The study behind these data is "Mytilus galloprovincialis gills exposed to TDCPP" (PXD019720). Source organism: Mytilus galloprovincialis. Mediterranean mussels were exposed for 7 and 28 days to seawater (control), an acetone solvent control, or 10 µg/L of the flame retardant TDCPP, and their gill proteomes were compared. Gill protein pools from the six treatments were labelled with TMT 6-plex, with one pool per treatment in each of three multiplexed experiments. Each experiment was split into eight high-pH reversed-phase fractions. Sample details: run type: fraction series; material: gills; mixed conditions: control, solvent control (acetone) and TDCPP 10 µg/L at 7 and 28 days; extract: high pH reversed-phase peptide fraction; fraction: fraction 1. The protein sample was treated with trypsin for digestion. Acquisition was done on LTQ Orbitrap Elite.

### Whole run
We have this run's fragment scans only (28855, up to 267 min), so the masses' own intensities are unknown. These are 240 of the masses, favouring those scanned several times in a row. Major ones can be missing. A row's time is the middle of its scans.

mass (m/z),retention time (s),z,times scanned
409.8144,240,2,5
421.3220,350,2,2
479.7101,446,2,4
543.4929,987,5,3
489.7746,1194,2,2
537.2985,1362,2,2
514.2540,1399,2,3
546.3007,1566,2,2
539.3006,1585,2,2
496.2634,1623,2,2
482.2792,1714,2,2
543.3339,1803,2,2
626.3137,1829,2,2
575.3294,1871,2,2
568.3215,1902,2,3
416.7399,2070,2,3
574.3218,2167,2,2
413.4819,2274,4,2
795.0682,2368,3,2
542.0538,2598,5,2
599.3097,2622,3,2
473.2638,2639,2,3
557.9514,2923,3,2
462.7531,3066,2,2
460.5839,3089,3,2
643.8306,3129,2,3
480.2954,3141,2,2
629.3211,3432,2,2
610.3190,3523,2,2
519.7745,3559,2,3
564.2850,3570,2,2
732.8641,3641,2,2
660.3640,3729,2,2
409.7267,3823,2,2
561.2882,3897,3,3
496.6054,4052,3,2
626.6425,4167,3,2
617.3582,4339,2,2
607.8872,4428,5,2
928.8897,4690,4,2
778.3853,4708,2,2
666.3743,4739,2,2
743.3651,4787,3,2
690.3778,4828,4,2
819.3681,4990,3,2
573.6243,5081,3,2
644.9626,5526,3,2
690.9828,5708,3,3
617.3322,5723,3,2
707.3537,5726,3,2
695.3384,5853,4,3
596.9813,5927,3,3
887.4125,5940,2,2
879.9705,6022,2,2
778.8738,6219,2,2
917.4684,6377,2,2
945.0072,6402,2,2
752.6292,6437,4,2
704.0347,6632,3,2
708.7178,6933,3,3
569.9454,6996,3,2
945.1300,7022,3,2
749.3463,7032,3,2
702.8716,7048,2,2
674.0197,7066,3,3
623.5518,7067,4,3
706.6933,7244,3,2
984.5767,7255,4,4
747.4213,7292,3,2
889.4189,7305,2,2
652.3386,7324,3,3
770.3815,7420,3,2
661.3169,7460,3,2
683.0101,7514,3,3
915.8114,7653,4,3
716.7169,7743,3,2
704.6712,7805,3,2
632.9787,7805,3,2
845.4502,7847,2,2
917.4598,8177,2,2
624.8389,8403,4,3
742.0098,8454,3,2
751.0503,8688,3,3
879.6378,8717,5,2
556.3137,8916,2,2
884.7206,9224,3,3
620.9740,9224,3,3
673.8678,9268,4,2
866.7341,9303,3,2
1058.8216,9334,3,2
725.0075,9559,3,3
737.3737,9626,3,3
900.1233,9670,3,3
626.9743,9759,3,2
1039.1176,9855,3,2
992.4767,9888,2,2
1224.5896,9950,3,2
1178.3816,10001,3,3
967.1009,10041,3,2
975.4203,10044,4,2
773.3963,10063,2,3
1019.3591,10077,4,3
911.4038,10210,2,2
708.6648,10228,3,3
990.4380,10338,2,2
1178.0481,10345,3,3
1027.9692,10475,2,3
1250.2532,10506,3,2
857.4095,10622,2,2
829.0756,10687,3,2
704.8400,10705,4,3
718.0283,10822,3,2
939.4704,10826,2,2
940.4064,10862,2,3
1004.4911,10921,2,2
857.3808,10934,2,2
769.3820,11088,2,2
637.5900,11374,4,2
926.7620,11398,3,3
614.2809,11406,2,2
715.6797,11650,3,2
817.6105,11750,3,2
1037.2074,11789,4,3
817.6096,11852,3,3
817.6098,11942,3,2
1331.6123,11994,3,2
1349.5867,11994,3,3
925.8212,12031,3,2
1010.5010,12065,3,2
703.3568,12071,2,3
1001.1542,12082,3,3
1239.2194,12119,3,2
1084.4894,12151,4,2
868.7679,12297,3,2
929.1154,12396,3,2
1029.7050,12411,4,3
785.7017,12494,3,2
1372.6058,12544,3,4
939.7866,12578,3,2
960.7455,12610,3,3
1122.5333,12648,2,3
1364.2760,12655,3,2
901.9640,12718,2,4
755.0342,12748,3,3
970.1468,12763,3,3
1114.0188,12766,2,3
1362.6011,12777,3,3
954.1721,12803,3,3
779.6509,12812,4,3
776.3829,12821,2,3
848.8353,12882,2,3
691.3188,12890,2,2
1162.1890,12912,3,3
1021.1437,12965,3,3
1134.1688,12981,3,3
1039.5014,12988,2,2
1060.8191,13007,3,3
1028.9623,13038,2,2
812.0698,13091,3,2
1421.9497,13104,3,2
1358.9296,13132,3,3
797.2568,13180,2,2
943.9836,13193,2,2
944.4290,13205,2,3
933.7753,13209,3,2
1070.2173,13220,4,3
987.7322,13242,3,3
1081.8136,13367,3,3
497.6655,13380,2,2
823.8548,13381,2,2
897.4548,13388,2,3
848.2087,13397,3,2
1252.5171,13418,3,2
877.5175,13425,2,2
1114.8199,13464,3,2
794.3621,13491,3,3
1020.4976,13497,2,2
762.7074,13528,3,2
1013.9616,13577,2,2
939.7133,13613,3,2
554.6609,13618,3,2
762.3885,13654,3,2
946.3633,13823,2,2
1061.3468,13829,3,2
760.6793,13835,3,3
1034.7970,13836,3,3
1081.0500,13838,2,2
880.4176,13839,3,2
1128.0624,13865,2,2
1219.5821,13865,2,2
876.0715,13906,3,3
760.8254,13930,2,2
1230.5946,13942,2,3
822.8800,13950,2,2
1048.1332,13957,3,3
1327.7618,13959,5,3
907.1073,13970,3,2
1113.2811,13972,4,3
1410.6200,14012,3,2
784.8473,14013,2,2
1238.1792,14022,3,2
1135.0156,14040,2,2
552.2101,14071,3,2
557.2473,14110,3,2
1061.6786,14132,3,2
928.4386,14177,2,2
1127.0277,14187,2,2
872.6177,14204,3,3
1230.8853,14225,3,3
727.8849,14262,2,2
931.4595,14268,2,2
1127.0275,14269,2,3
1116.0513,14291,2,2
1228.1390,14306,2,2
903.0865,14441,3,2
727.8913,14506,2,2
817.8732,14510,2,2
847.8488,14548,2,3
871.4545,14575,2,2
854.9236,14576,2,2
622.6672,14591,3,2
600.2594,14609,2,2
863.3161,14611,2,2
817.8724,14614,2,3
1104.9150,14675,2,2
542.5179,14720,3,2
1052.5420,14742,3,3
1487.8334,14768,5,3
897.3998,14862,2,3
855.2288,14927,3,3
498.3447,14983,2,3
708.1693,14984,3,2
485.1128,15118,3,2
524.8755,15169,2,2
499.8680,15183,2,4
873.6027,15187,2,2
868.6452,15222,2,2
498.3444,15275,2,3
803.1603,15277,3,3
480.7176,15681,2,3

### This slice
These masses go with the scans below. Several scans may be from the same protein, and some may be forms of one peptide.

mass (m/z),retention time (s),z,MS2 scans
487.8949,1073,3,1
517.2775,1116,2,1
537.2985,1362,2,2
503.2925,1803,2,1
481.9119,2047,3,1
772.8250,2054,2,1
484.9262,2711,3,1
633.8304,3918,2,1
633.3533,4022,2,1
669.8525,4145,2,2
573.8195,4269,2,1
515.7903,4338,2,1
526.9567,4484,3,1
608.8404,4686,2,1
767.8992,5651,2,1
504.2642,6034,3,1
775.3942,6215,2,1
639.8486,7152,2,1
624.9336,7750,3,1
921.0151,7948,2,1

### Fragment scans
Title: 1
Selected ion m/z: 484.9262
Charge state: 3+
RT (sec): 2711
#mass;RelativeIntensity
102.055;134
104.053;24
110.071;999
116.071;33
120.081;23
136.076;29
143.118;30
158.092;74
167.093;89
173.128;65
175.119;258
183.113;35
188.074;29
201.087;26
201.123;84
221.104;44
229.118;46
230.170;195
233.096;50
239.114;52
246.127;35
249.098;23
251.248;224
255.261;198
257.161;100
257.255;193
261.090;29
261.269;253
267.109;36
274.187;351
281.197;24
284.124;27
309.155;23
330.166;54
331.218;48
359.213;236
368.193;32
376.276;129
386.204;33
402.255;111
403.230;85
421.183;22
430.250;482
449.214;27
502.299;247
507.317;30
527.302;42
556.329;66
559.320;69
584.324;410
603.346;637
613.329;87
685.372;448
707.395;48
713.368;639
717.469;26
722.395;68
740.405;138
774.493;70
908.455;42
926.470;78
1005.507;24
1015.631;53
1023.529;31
Call: [TMT6plex]-EAPGEHTVEVR
Certainty: near certain
Other possibilities: none
Protein: PH domain-containing protein (MGAL_10B059116, A0A8B6G8F8)
Peak annotations:
imm(E)	102.055
imm(H)	110.071
y1-NH3	158.092
int. TV-CO	173.128
y1	175.119
int. TV-H2O	183.113
int. TV	201.123
int. HT-H2O	221.104
int. VE	229.118
whole tag	230.170
int. HT	239.114
int. EH-H2O	249.098
y2-NH3	257.161
int. EH	267.109
y2	274.187
int. PGE	284.124
int. TVE	330.166
a1	331.218
b1	359.213
y3-NH3	386.204
a2	402.255
y3	403.230
int. PGEH	421.183
b2	430.250
y4	502.299
b3	527.302
a4	556.329
b4	584.324
y5	603.346
a5	685.372
b5	713.368
y6-H2O	722.395
y6	740.405
y8-H2O	908.455
y8	926.470
y9-H2O	1005.507
y9	1023.529

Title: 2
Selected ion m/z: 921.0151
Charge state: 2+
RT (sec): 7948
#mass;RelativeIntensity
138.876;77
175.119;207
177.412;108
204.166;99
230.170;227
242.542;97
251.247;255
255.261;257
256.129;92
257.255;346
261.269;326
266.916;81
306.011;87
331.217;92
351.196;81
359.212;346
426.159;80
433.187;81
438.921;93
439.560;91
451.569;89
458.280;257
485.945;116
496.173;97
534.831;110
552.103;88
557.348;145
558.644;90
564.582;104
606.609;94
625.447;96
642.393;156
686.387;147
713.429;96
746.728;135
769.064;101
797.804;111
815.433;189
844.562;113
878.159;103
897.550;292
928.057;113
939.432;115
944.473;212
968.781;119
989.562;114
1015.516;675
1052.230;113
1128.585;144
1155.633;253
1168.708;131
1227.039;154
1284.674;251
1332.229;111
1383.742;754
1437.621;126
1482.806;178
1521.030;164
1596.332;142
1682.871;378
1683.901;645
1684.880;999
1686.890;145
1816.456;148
Call: [TMT6plex]-EVVEEEAIAPSAIVR
Certainty: near certain
Other possibilities: none
Protein: PDZ domain-containing protein (MGAL_10B048500, A0A8B6EFB2)
Peak annotations:
y1	175.119
whole tag	230.170
int. APS	256.129
a1	331.217
b1	359.212
b2	458.280
b3	557.348
y6	642.393
b4	686.387
y7	713.429
b5	815.433
y9	897.550
b6	944.473
b7	1015.516
b8	1128.585
y11	1155.633
y12	1284.674
y14	1482.806

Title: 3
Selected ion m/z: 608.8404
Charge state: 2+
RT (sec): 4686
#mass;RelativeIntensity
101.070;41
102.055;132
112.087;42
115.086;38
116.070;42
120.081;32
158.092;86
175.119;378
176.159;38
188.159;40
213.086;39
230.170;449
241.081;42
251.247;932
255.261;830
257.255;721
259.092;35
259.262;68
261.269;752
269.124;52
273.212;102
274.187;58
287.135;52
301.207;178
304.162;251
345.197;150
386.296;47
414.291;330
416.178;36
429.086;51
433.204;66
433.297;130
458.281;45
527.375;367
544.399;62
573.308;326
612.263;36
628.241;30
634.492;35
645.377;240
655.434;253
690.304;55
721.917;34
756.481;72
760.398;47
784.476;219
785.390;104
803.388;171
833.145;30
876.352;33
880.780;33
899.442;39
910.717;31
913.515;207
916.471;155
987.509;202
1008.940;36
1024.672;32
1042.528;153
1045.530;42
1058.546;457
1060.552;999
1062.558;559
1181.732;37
Call: [TMT6plex]-ALLQEEER
Certainty: near certain
Other possibilities: none
Protein: LTD domain-containing protein (MGAL_10B025541, A0A8B6BUK4)
Peak annotations:
imm(Q)	101.070
imm(E)	102.055
imm(R-NH3)	112.087
y1-NH3	158.092
y1	175.119
whole tag	230.170
a1	273.212
y2-NH3	287.135
b1	301.207
y2	304.162
a2	386.296
b2	414.291
y3-NH3	416.178
y3	433.204
b3	527.375
b4	655.434
y5	690.304
a5	756.481
b5	784.476
y6	803.388
y7-NH3	899.442
b6	913.515
y7	916.471

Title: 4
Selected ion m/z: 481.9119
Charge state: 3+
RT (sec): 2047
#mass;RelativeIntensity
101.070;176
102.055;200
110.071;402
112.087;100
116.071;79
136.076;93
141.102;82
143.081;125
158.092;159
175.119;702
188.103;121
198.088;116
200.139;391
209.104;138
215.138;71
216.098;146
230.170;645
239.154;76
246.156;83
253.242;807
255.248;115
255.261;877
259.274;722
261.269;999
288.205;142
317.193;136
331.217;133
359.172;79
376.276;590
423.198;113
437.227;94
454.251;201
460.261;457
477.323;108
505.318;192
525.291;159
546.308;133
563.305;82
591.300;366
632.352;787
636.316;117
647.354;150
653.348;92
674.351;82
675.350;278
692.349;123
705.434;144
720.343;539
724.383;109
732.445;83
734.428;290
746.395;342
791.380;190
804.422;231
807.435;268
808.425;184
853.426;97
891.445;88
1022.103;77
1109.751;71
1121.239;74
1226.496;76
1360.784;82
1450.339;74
Call: [TMT6plex]-TEMEAQAHAAR
Certainty: near certain
Other possibilities: none
Protein: UBX domain-containing protein 1 (MGAL_10B079089, A0A8B6HQZ9)
Peak annotations:
imm(Q)	101.070
imm(E)	102.055
imm(H)	110.071
imm(R-NH3)	112.087
y1-NH3	158.092
y1	175.119
whole tag	230.170
y2	246.156
y3	317.193
b1	331.217
y4-NH3	437.227
y4	454.251
b2	460.261
y5	525.291
a3	563.305
b3	591.300
y6-NH3	636.316
y6	653.348
a4	692.349
b4	720.343
y7	724.383
b5	791.380
y8	853.426

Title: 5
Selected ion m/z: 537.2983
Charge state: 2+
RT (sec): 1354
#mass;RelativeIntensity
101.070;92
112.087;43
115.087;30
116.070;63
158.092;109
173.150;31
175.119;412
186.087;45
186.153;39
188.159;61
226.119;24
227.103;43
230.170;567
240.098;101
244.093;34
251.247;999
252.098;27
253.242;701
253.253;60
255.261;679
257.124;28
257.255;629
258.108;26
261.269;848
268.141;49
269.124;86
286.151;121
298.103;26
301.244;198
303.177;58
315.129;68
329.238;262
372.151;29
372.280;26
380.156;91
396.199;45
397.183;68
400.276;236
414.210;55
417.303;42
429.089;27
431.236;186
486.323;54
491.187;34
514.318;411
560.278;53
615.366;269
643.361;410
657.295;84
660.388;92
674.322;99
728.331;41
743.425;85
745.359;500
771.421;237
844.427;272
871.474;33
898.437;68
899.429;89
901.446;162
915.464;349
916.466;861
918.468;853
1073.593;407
Call: [TMT6plex]-VANEQQR
Certainty: near certain
Other possibilities: none
Protein: MICOS complex subunit MIC60 (MGAL_10B032260, A0A8B6F587)
Peak annotations:
imm(Q)	101.070
imm(R-NH3)	112.087
y1-NH3	158.092
y1	175.119
whole tag	230.170
y2-NH3	286.151
a1	301.244
y2	303.177
int. ANE	315.129
b1	329.238
int. NEQ	372.151
a2	372.280
b2	400.276
y3-NH3	414.210
y3	431.236
a3	486.323
b3	514.318
y4	560.278
a4	615.366
b4	643.361
y5-NH3	657.295
y5	674.322
y6-NH3	728.331
a5	743.425
y6	745.359
b5	771.421
prec	1073.593

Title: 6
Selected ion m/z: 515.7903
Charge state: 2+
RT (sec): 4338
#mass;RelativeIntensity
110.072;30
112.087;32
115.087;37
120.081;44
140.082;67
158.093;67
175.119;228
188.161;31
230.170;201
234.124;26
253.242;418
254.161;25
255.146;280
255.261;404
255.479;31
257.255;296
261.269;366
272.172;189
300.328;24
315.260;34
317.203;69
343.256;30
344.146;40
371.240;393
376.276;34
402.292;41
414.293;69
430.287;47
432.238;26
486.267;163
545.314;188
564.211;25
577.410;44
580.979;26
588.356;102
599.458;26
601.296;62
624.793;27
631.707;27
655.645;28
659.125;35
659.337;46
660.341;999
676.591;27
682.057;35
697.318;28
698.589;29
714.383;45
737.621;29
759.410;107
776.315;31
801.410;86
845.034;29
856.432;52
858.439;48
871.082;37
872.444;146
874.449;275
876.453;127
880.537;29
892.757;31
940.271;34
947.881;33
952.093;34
Call: [TMT6plex]-SIDDVPR
Certainty: near certain
Other possibilities: none
Protein: LTD domain-containing protein (MGAL_10B025541, A0A8B6BUK4)
Peak annotations:
imm(R-NH3)	112.087
y1-NH3	158.093
y1	175.119
whole tag	230.170
y2-H2O	254.161
y2-NH3	255.146
y2	272.172
b1	317.203
int. IDD	344.146
y3	371.240
a2	402.292
b2	430.287
y4	486.267
b3	545.314
y5	601.296
b4	660.341
y6	714.383
b5	759.410

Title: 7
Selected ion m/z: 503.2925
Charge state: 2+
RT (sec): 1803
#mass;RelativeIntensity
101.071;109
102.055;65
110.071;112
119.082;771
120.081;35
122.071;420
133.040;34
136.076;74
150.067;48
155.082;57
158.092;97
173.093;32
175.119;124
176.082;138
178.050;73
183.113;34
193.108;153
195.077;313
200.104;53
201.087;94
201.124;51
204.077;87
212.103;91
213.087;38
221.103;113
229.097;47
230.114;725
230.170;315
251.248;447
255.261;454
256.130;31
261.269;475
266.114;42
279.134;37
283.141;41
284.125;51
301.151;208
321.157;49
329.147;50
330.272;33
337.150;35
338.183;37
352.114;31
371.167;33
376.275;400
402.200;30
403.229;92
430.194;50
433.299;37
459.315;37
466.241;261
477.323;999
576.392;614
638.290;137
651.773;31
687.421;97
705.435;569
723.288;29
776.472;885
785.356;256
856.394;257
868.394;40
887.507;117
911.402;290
Call: TQAEVTK[TMT6plex]
Certainty: near certain
Other possibilities: none
Protein: Tektin (MGAL_10B089700, A0A8B6FPY5)
Peak annotations:
imm(Q)	101.071
imm(E)	102.055
int. AE-CO	173.093
int. VT-H2O	183.113
int. QA	200.104
int. AE	201.087
int. VT	201.124
b2-H2O	212.103
b2-NH3	213.087
b2	230.114
whole tag	230.170
b3-H2O	283.141
b3-NH3	284.125
b3	301.151
int. QAE	329.147
y1	376.275
a4	402.200
b4	430.194
y2-H2O	459.315
y2	477.323
y3	576.392
y4-H2O	687.421
y4	705.435
y5	776.472
y6-NH3	887.507

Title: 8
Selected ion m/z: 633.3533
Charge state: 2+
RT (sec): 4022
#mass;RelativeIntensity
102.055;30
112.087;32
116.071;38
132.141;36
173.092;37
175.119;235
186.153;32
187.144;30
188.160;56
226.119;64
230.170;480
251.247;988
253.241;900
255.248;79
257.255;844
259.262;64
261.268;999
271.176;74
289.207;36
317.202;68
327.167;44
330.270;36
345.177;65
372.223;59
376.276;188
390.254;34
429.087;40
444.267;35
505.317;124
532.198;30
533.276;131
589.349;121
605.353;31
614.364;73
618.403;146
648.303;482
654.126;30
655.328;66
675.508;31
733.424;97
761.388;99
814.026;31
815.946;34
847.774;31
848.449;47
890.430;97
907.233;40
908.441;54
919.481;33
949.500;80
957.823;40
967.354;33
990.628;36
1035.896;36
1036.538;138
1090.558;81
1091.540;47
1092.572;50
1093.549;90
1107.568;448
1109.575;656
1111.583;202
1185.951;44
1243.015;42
Call: [TMT6plex]-STDDIEK[TMT6plex]
Certainty: near certain
Other possibilities: none
Protein: VWFA domain-containing protein (MGAL_10B018349, A0A8B6BZC7)
Peak annotations:
imm(E)	102.055
whole tag	230.170
a1	289.207
b1	317.202
y1	376.276
a2	390.254
y2	505.317
b3	533.276
y3	618.403
b4	648.303
y4	733.424
b5	761.388
y5	848.449
b6	890.430
y6	949.500

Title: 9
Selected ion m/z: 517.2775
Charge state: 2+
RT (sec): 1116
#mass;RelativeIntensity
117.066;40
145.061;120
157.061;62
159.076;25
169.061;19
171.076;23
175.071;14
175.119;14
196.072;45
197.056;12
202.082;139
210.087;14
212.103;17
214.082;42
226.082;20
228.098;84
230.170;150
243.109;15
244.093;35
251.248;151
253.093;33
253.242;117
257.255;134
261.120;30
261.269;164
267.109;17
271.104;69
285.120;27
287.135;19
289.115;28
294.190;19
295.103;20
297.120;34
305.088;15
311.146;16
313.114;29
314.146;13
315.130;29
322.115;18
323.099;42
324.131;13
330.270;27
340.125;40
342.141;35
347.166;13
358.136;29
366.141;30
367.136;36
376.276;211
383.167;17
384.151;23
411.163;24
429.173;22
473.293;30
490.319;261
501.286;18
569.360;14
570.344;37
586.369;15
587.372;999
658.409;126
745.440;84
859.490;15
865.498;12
Call: SGGSSAPNK[TMT6plex]
Certainty: near certain
Other possibilities: none
Protein: calcium/calmodulin-dependent protein kinase (MGAL_10B033051, A0A8B6CT41)
Peak annotations:
a2	117.066
b2	145.061
int. SS-H2O	157.061
int. SA	159.076
int. SS	175.071
b3	202.082
int. PN	212.103
whole tag	230.170
a4	261.120
b4-H2O	271.104
b4	289.115
b5-H2O	358.136
y1	376.276
b6-H2O	429.173
y2-NH3	473.293
y2	490.319
y3-H2O	569.360
y3-NH3	570.344
y3	587.372
y4	658.409
y5	745.440

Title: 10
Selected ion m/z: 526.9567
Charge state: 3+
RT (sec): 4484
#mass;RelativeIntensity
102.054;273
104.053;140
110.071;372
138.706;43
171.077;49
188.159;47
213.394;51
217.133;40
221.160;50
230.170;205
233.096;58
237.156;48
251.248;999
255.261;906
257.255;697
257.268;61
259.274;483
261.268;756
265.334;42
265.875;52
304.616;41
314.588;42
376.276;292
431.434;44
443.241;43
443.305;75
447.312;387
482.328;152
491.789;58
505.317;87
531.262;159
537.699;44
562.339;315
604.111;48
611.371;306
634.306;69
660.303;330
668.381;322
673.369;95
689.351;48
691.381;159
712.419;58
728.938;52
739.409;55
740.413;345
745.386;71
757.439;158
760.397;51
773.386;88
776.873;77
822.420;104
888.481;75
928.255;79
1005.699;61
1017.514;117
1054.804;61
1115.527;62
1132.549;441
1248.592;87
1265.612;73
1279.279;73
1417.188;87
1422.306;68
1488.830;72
Call: [TMT6plex]-RIEEMEDAK[TMT6plex]
Certainty: near certain
Other possibilities: none
Protein: Tektin (MGAL_10B089700, A0A8B6FPY5)
Peak annotations:
imm(E)	102.054
imm(M)	104.053
whole tag	230.170
y1	376.276
y2	447.312
b2-NH3	482.328
y3	562.339
b3-NH3	611.371
y4-H2O	673.369
y4	691.381
b4-NH3	740.413
b4	757.439
y5	822.420
b5	888.481
b6	1017.514
b7-NH3	1115.527
b7	1132.549

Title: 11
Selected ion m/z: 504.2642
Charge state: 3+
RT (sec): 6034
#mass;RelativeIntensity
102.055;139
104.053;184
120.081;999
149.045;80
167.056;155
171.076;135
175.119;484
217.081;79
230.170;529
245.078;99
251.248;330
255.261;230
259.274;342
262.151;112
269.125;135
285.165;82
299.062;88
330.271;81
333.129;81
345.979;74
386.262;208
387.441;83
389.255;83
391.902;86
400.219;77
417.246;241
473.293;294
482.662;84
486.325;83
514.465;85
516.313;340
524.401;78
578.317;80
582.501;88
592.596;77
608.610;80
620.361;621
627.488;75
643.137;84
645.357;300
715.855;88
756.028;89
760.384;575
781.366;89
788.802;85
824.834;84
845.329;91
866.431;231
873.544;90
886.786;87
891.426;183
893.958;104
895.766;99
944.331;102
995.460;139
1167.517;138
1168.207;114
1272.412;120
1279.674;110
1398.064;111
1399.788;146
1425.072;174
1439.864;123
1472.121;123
Call: FK[TMT6plex]DMDEVLER
Certainty: near certain
Other possibilities: none
Protein: aldehyde dehydrogenase (NAD(+)) (MGAL_10B092380B, A0A8B6DV58)
Peak annotations:
imm(E)	102.055
imm(M)	104.053
imm(F)	120.081
y1	175.119
int. DE-CO	217.081
whole tag	230.170
int. DE	245.078
y3-NH3	400.219
y3	417.246
int. K[TMT6plex]D	473.293
y4	516.313
b3	620.361
y5	645.357
y6	760.384
b5	866.431
y7	891.426

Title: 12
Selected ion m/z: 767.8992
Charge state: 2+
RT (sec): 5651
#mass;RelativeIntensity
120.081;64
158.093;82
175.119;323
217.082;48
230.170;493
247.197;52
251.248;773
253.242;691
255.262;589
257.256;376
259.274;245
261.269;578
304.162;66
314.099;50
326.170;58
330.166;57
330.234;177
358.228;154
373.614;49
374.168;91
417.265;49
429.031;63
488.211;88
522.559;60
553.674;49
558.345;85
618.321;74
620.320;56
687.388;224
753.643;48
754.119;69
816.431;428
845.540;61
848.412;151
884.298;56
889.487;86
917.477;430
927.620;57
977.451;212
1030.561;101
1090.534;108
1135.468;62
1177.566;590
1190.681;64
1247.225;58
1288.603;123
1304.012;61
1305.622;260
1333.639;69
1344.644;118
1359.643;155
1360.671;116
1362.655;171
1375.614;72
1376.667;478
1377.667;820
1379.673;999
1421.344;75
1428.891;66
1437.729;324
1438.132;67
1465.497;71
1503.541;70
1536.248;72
Call: [TMT6plex]-QSLEETLNSER
Certainty: near certain
Other possibilities: none
Protein: LTD domain-containing protein (MGAL_10B025541, A0A8B6BUK4)
Peak annotations:
y1-NH3	158.093
y1	175.119
whole tag	230.170
y2	304.162
int. SLE	330.166
a1	330.234
b1	358.228
y3-NH3	374.168
a2	417.265
y4-NH3	488.211
b3	558.345
y5	618.321
b4	687.388
b5	816.431
y7	848.412
a6	889.487
b6	917.477
y8	977.451
b7	1030.561
y9	1090.534
y10	1177.566
b10	1360.671

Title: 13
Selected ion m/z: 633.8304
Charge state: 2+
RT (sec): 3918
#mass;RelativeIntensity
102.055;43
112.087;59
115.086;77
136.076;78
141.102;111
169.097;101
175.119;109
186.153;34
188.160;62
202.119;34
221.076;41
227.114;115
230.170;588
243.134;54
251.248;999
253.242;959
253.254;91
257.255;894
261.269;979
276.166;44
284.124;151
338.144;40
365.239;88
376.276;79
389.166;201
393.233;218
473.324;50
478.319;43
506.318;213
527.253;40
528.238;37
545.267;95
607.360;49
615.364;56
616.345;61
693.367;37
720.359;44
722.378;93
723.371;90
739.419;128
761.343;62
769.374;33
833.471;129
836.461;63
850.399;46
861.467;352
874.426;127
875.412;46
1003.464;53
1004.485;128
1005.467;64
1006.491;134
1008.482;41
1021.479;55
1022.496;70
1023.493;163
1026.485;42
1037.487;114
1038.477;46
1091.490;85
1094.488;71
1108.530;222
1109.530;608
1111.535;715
Call: [TMT6plex]-YLESRPADS
Certainty: very likely
Other possibilities: none
Protein: Prostaglandin-H2 D-isomerase / glutathione transferase (MGAL_10B038713, A0A8B6HD59)
Peak annotations:
imm(E)	102.055
imm(R-NH3)	112.087
imm(Y)	136.076
y2	221.076
whole tag	230.170
a1	365.239
y4	389.166
b1	393.233
a2	478.319
b2	506.318
y5-H2O	527.253
y5-NH3	528.238
y5	545.267
a3	607.360
y7	761.343
b5-NH3	861.467
y8	874.426

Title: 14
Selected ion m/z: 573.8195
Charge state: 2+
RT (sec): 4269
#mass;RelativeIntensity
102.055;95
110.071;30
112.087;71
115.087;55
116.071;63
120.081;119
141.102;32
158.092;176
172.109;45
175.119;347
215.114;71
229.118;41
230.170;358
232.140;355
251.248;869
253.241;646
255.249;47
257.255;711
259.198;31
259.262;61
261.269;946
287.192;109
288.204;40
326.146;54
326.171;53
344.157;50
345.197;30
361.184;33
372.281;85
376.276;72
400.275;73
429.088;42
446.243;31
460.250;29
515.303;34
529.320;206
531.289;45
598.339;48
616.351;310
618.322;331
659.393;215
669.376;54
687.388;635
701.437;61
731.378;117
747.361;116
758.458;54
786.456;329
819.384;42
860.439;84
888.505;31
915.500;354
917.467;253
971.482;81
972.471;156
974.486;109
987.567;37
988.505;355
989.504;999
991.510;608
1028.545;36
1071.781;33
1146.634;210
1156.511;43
Call: [TMT6plex]-GIESAVEGR
Certainty: near certain
Other possibilities: none
Protein: MICOS complex subunit MIC60 (MGAL_10B032260, A0A8B6F587)
Peak annotations:
imm(E)	102.055
imm(R-NH3)	112.087
y1-NH3	158.092
y1	175.119
y2-NH3	215.114
whole tag	230.170
y2	232.140
a1	259.198
b1	287.192
y3-NH3	344.157
y3	361.184
a2	372.281
b2	400.275
y4	460.250
b3	529.320
y5	531.289
b4-H2O	598.339
b4	616.351
y6	618.322
a5	659.393
b5-H2O	669.376
b5	687.388
y7	747.361
a6	758.458
b6	786.456
b7	915.500
prec	1146.634

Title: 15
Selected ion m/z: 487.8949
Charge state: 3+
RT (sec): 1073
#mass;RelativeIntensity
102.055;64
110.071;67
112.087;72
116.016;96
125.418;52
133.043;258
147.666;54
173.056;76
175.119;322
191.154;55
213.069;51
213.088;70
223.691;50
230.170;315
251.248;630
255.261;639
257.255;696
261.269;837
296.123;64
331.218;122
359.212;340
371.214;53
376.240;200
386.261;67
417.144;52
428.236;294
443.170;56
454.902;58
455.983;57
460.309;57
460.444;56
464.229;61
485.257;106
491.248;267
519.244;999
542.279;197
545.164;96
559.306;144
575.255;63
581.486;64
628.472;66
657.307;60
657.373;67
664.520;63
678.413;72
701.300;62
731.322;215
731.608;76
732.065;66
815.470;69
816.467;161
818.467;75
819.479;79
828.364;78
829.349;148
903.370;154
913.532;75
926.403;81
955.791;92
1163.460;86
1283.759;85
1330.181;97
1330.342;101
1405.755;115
Call: [TMT6plex]-EC[Carbamidomethyl]PDGDGGGGRR
Certainty: near certain
Other possibilities: none
Protein: Cellular nucleic acid-binding protein (MGAL_10B003447, A0A8B6EM47)
Peak annotations:
imm(E)	102.055
imm(R-NH3)	112.087
imm(C(cam))	133.043
y1	175.119
whole tag	230.170
y2	331.218
b1	359.212
y3-NH3	371.214
y4-NH3	428.236
y5-NH3	485.257
a2	491.248
b2	519.244
y6-NH3	542.279
y6	559.306
y7-NH3	657.307
b4	731.322
y9-H2O	828.364
y9-NH3	829.349
b6	903.370
y10-NH3	926.403

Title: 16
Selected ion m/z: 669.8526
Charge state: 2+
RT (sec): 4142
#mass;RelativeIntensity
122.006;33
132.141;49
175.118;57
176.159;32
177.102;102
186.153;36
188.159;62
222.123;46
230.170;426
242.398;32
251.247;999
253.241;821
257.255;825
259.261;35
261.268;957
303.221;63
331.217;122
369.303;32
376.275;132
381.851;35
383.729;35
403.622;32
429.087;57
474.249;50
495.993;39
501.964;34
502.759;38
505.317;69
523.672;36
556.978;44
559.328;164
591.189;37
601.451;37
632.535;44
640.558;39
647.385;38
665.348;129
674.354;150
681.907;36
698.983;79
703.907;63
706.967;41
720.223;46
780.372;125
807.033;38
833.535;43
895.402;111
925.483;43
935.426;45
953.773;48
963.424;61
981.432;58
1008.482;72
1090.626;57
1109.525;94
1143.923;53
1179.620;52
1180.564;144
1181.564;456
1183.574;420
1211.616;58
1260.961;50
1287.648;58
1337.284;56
Call: [TMT6plex]-TLDDC[Carbamidomethyl]EK[TMT6plex]
Certainty: very likely
Other possibilities: none
Protein: Vacuolar protein sorting-associated protein 13A/C (MGAL_10B070249, A0A8B6GML2)
Peak annotations:
whole tag	230.170
a1	303.221
b1	331.217
y1	376.275
y2	505.317
b3	559.328
y3	665.348
b4	674.354
y4	780.372
y5	895.402
a6	935.426
b6	963.424
y6	1008.482

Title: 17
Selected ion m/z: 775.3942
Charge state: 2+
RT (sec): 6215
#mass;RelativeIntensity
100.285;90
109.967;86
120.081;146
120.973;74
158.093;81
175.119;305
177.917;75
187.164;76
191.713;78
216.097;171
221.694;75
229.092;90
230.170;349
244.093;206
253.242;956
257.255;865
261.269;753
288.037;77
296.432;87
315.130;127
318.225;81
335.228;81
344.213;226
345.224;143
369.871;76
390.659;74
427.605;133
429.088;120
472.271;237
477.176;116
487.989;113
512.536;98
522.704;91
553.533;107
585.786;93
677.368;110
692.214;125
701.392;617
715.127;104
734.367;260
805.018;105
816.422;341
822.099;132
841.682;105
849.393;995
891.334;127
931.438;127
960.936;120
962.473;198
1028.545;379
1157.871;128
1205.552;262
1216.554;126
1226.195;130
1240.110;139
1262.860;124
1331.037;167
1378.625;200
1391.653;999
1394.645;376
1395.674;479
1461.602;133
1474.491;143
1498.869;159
Call: [TMT6plex]-NQFDDINEAVR
Certainty: near certain
Other possibilities: none
Protein: Transcriptional coactivator p15 (PC4) C-terminal domain-containing protein (MGAL_10B093231, A0A8B6C4L7)
Peak annotations:
imm(F)	120.081
y1-NH3	158.093
y1	175.119
whole tag	230.170
int. NEA	315.130
b1	344.213
y3	345.224
b2	472.271
y6	701.392
b4	734.367
y7	816.422
b5	849.393
y8	931.438
b6	962.473
b8	1205.552

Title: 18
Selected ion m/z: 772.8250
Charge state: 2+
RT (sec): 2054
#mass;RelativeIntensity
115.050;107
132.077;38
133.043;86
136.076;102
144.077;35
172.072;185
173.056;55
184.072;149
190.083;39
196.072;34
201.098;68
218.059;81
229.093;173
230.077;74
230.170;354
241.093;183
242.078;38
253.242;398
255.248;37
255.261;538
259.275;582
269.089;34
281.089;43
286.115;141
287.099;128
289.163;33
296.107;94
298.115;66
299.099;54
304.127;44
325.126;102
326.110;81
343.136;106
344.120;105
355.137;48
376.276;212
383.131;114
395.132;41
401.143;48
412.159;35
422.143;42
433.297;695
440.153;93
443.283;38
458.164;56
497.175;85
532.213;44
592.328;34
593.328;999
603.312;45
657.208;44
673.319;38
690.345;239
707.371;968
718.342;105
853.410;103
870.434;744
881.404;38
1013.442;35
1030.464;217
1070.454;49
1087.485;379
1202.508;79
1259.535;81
Call: GGGGGGDGC[Carbamidomethyl]YNC[Carbamidomethyl]GK[TMT6plex]
Certainty: near certain
Other possibilities: none
Protein: Cellular nucleic acid-binding protein (MGAL_10B003447, A0A8B6EM47)
Peak annotations:
b2	115.050
imm(C(cam))	133.043
imm(Y)	136.076
a3	144.077
b3	172.072
int. GD	173.056
a4	201.098
int. GC[Carbamidomethyl]	218.059
b4	229.093
int. GGD	230.077
whole tag	230.170
b5	286.115
int. GGGD	287.099
b6-H2O	325.126
b6	343.136
y1	376.276
y2	433.297
b7-H2O	440.153
b7	458.164
b8-H2O	497.175
y3	593.328
b9-H2O	657.208
y4-NH3	690.345
y4	707.371
y5-NH3	853.410
y5	870.434
y6-NH3	1013.442
y6	1030.464
y7-NH3	1070.454
y7	1087.485
y8	1202.508
y9	1259.535

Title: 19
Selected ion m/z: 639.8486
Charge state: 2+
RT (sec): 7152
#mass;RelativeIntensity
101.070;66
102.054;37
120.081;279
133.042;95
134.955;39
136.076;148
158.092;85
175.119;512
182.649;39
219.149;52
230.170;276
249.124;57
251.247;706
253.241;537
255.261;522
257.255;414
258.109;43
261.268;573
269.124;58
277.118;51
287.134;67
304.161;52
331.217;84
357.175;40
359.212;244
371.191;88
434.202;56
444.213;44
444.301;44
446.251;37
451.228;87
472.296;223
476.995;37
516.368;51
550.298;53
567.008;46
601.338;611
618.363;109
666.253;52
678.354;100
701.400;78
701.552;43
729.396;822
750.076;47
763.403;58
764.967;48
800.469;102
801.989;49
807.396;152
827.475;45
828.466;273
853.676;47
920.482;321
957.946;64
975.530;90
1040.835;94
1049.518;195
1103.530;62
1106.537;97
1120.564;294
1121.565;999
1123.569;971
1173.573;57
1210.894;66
Call: [TMT6plex]-ELEQVFER
Certainty: near certain
Other possibilities: none
Protein: MICOS complex subunit MIC60 (MGAL_10B032260, A0A8B6F587)
Peak annotations:
imm(Q)	101.070
imm(E)	102.054
imm(F)	120.081
y1-NH3	158.092
y1	175.119
whole tag	230.170
y2-NH3	287.134
y2	304.161
a1	331.217
int. EQV	357.175
b1	359.212
int. LEQ	371.191
y3-NH3	434.202
a2	444.301
y3	451.228
b2	472.296
y4	550.298
b3	601.338
y5	678.354
a4	701.400
b4	729.396
a5	800.469
y6	807.396
b5	828.466
y7	920.482
b6	975.530

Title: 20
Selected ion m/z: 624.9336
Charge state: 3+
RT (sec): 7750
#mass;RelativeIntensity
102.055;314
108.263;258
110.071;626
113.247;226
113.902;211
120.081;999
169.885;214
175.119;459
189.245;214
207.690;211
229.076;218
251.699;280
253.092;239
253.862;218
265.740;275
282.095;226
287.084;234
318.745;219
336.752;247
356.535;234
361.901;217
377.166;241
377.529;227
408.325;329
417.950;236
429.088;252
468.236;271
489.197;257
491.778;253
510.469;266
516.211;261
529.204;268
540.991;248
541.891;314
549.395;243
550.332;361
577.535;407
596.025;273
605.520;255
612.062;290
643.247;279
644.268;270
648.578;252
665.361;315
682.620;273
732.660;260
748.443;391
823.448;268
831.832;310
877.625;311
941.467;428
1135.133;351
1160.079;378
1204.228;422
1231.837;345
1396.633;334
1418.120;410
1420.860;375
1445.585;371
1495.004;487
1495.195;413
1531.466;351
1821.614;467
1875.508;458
Call: HDFENC[Carbamidomethyl]EFEDYVLR
Certainty: very likely
Other possibilities: none
Protein: NADH dehydrogenase [ubiquinone] 1 beta subcomplex subunit 7 (MGAL_10B074610, A0A8B6F5Y0)
Peak annotations:
imm(E)	102.055
imm(H)	110.071
imm(F)	120.081
y1	175.119
b2	253.092
b4	529.204
y4	550.332
b5	643.247
y5	665.361
y7	941.467

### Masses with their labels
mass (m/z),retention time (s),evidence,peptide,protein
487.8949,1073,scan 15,[TMT6plex]-EC[Carbamidomethyl]PDGDGGGGRR,Cellular nucleic acid-binding protein (A0A8B6EM47)
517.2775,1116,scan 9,SGGSSAPNK[TMT6plex],calcium/calmodulin-dependent protein kinase (A0A8B6CT41)
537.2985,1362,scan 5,[TMT6plex]-VANEQQR,MICOS complex subunit MIC60 (A0A8B6F587)
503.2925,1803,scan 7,TQAEVTK[TMT6plex],Tektin (A0A8B6FPY5)
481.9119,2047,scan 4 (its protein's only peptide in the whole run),[TMT6plex]-TEMEAQAHAAR,UBX domain-containing protein 1 (A0A8B6HQZ9) (rests on one peptide)
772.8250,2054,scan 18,GGGGGGDGC[Carbamidomethyl]YNC[Carbamidomethyl]GK[TMT6plex],Cellular nucleic acid-binding protein (A0A8B6EM47)
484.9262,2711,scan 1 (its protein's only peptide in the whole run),[TMT6plex]-EAPGEHTVEVR,PH domain-containing protein (A0A8B6G8F8) (rests on one peptide)
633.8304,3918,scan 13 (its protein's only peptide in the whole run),[TMT6plex]-YLESRPADS,Prostaglandin-H2 D-isomerase / glutathione transferase (A0A8B6HD59) (rests on one peptide)
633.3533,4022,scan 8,[TMT6plex]-STDDIEK[TMT6plex],VWFA domain-containing protein (A0A8B6BZC7)
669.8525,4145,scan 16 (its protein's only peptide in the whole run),[TMT6plex]-TLDDC[Carbamidomethyl]EK[TMT6plex],Vacuolar protein sorting-associated protein 13A/C (A0A8B6GML2) (rests on one peptide)
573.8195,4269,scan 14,[TMT6plex]-GIESAVEGR,MICOS complex subunit MIC60 (A0A8B6F587)
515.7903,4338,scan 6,[TMT6plex]-SIDDVPR,LTD domain-containing protein (A0A8B6BUK4)
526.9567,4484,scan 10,[TMT6plex]-RIEEMEDAK[TMT6plex],Tektin (A0A8B6FPY5)
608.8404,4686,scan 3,[TMT6plex]-ALLQEEER,LTD domain-containing protein (A0A8B6BUK4)
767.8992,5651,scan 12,[TMT6plex]-QSLEETLNSER,LTD domain-containing protein (A0A8B6BUK4)
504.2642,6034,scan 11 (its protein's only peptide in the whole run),FK[TMT6plex]DMDEVLER,aldehyde dehydrogenase (NAD(+)) (A0A8B6DV58) (rests on one peptide)
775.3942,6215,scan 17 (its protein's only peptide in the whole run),[TMT6plex]-NQFDDINEAVR,Transcriptional coactivator p15 (PC4) C-terminal domain-containing protein (A0A8B6C4L7) (rests on one peptide)
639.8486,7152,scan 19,[TMT6plex]-ELEQVFER,MICOS complex subunit MIC60 (A0A8B6F587)
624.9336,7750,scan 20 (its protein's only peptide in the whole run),HDFENC[Carbamidomethyl]EFEDYVLR,NADH dehydrogenase [ubiquinone] 1 beta subcomplex subunit 7 (A0A8B6F5Y0) (rests on one peptide)
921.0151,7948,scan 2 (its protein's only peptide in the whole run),[TMT6plex]-EVVEEEAIAPSAIVR,PDZ domain-containing protein (A0A8B6EFB2) (rests on one peptide)

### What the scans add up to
- Scans 3, 6 and 12: 3 peptides of LTD domain-containing protein (MGAL_10B025541, A0A8B6BUK4). These scans cover residues 362-368, 530-540 and 587-594 of its 1108 residues.
- Scans 5, 14 and 19: 3 peptides of MICOS complex subunit MIC60 (MGAL_10B032260, A0A8B6F587). These scans cover residues 415-421, 470-477 and 503-511 of its 715 residues.
- Scans 7 and 10: 2 peptides of Tektin (MGAL_10B089700, A0A8B6FPY5). These scans cover residues 97-103 and 309-317 of its 449 residues.
- Scans 15 and 18: 2 peptides of Cellular nucleic acid-binding protein (MGAL_10B003447, A0A8B6EM47). These scans cover residues 17-28 and 113-126 of its 234 residues.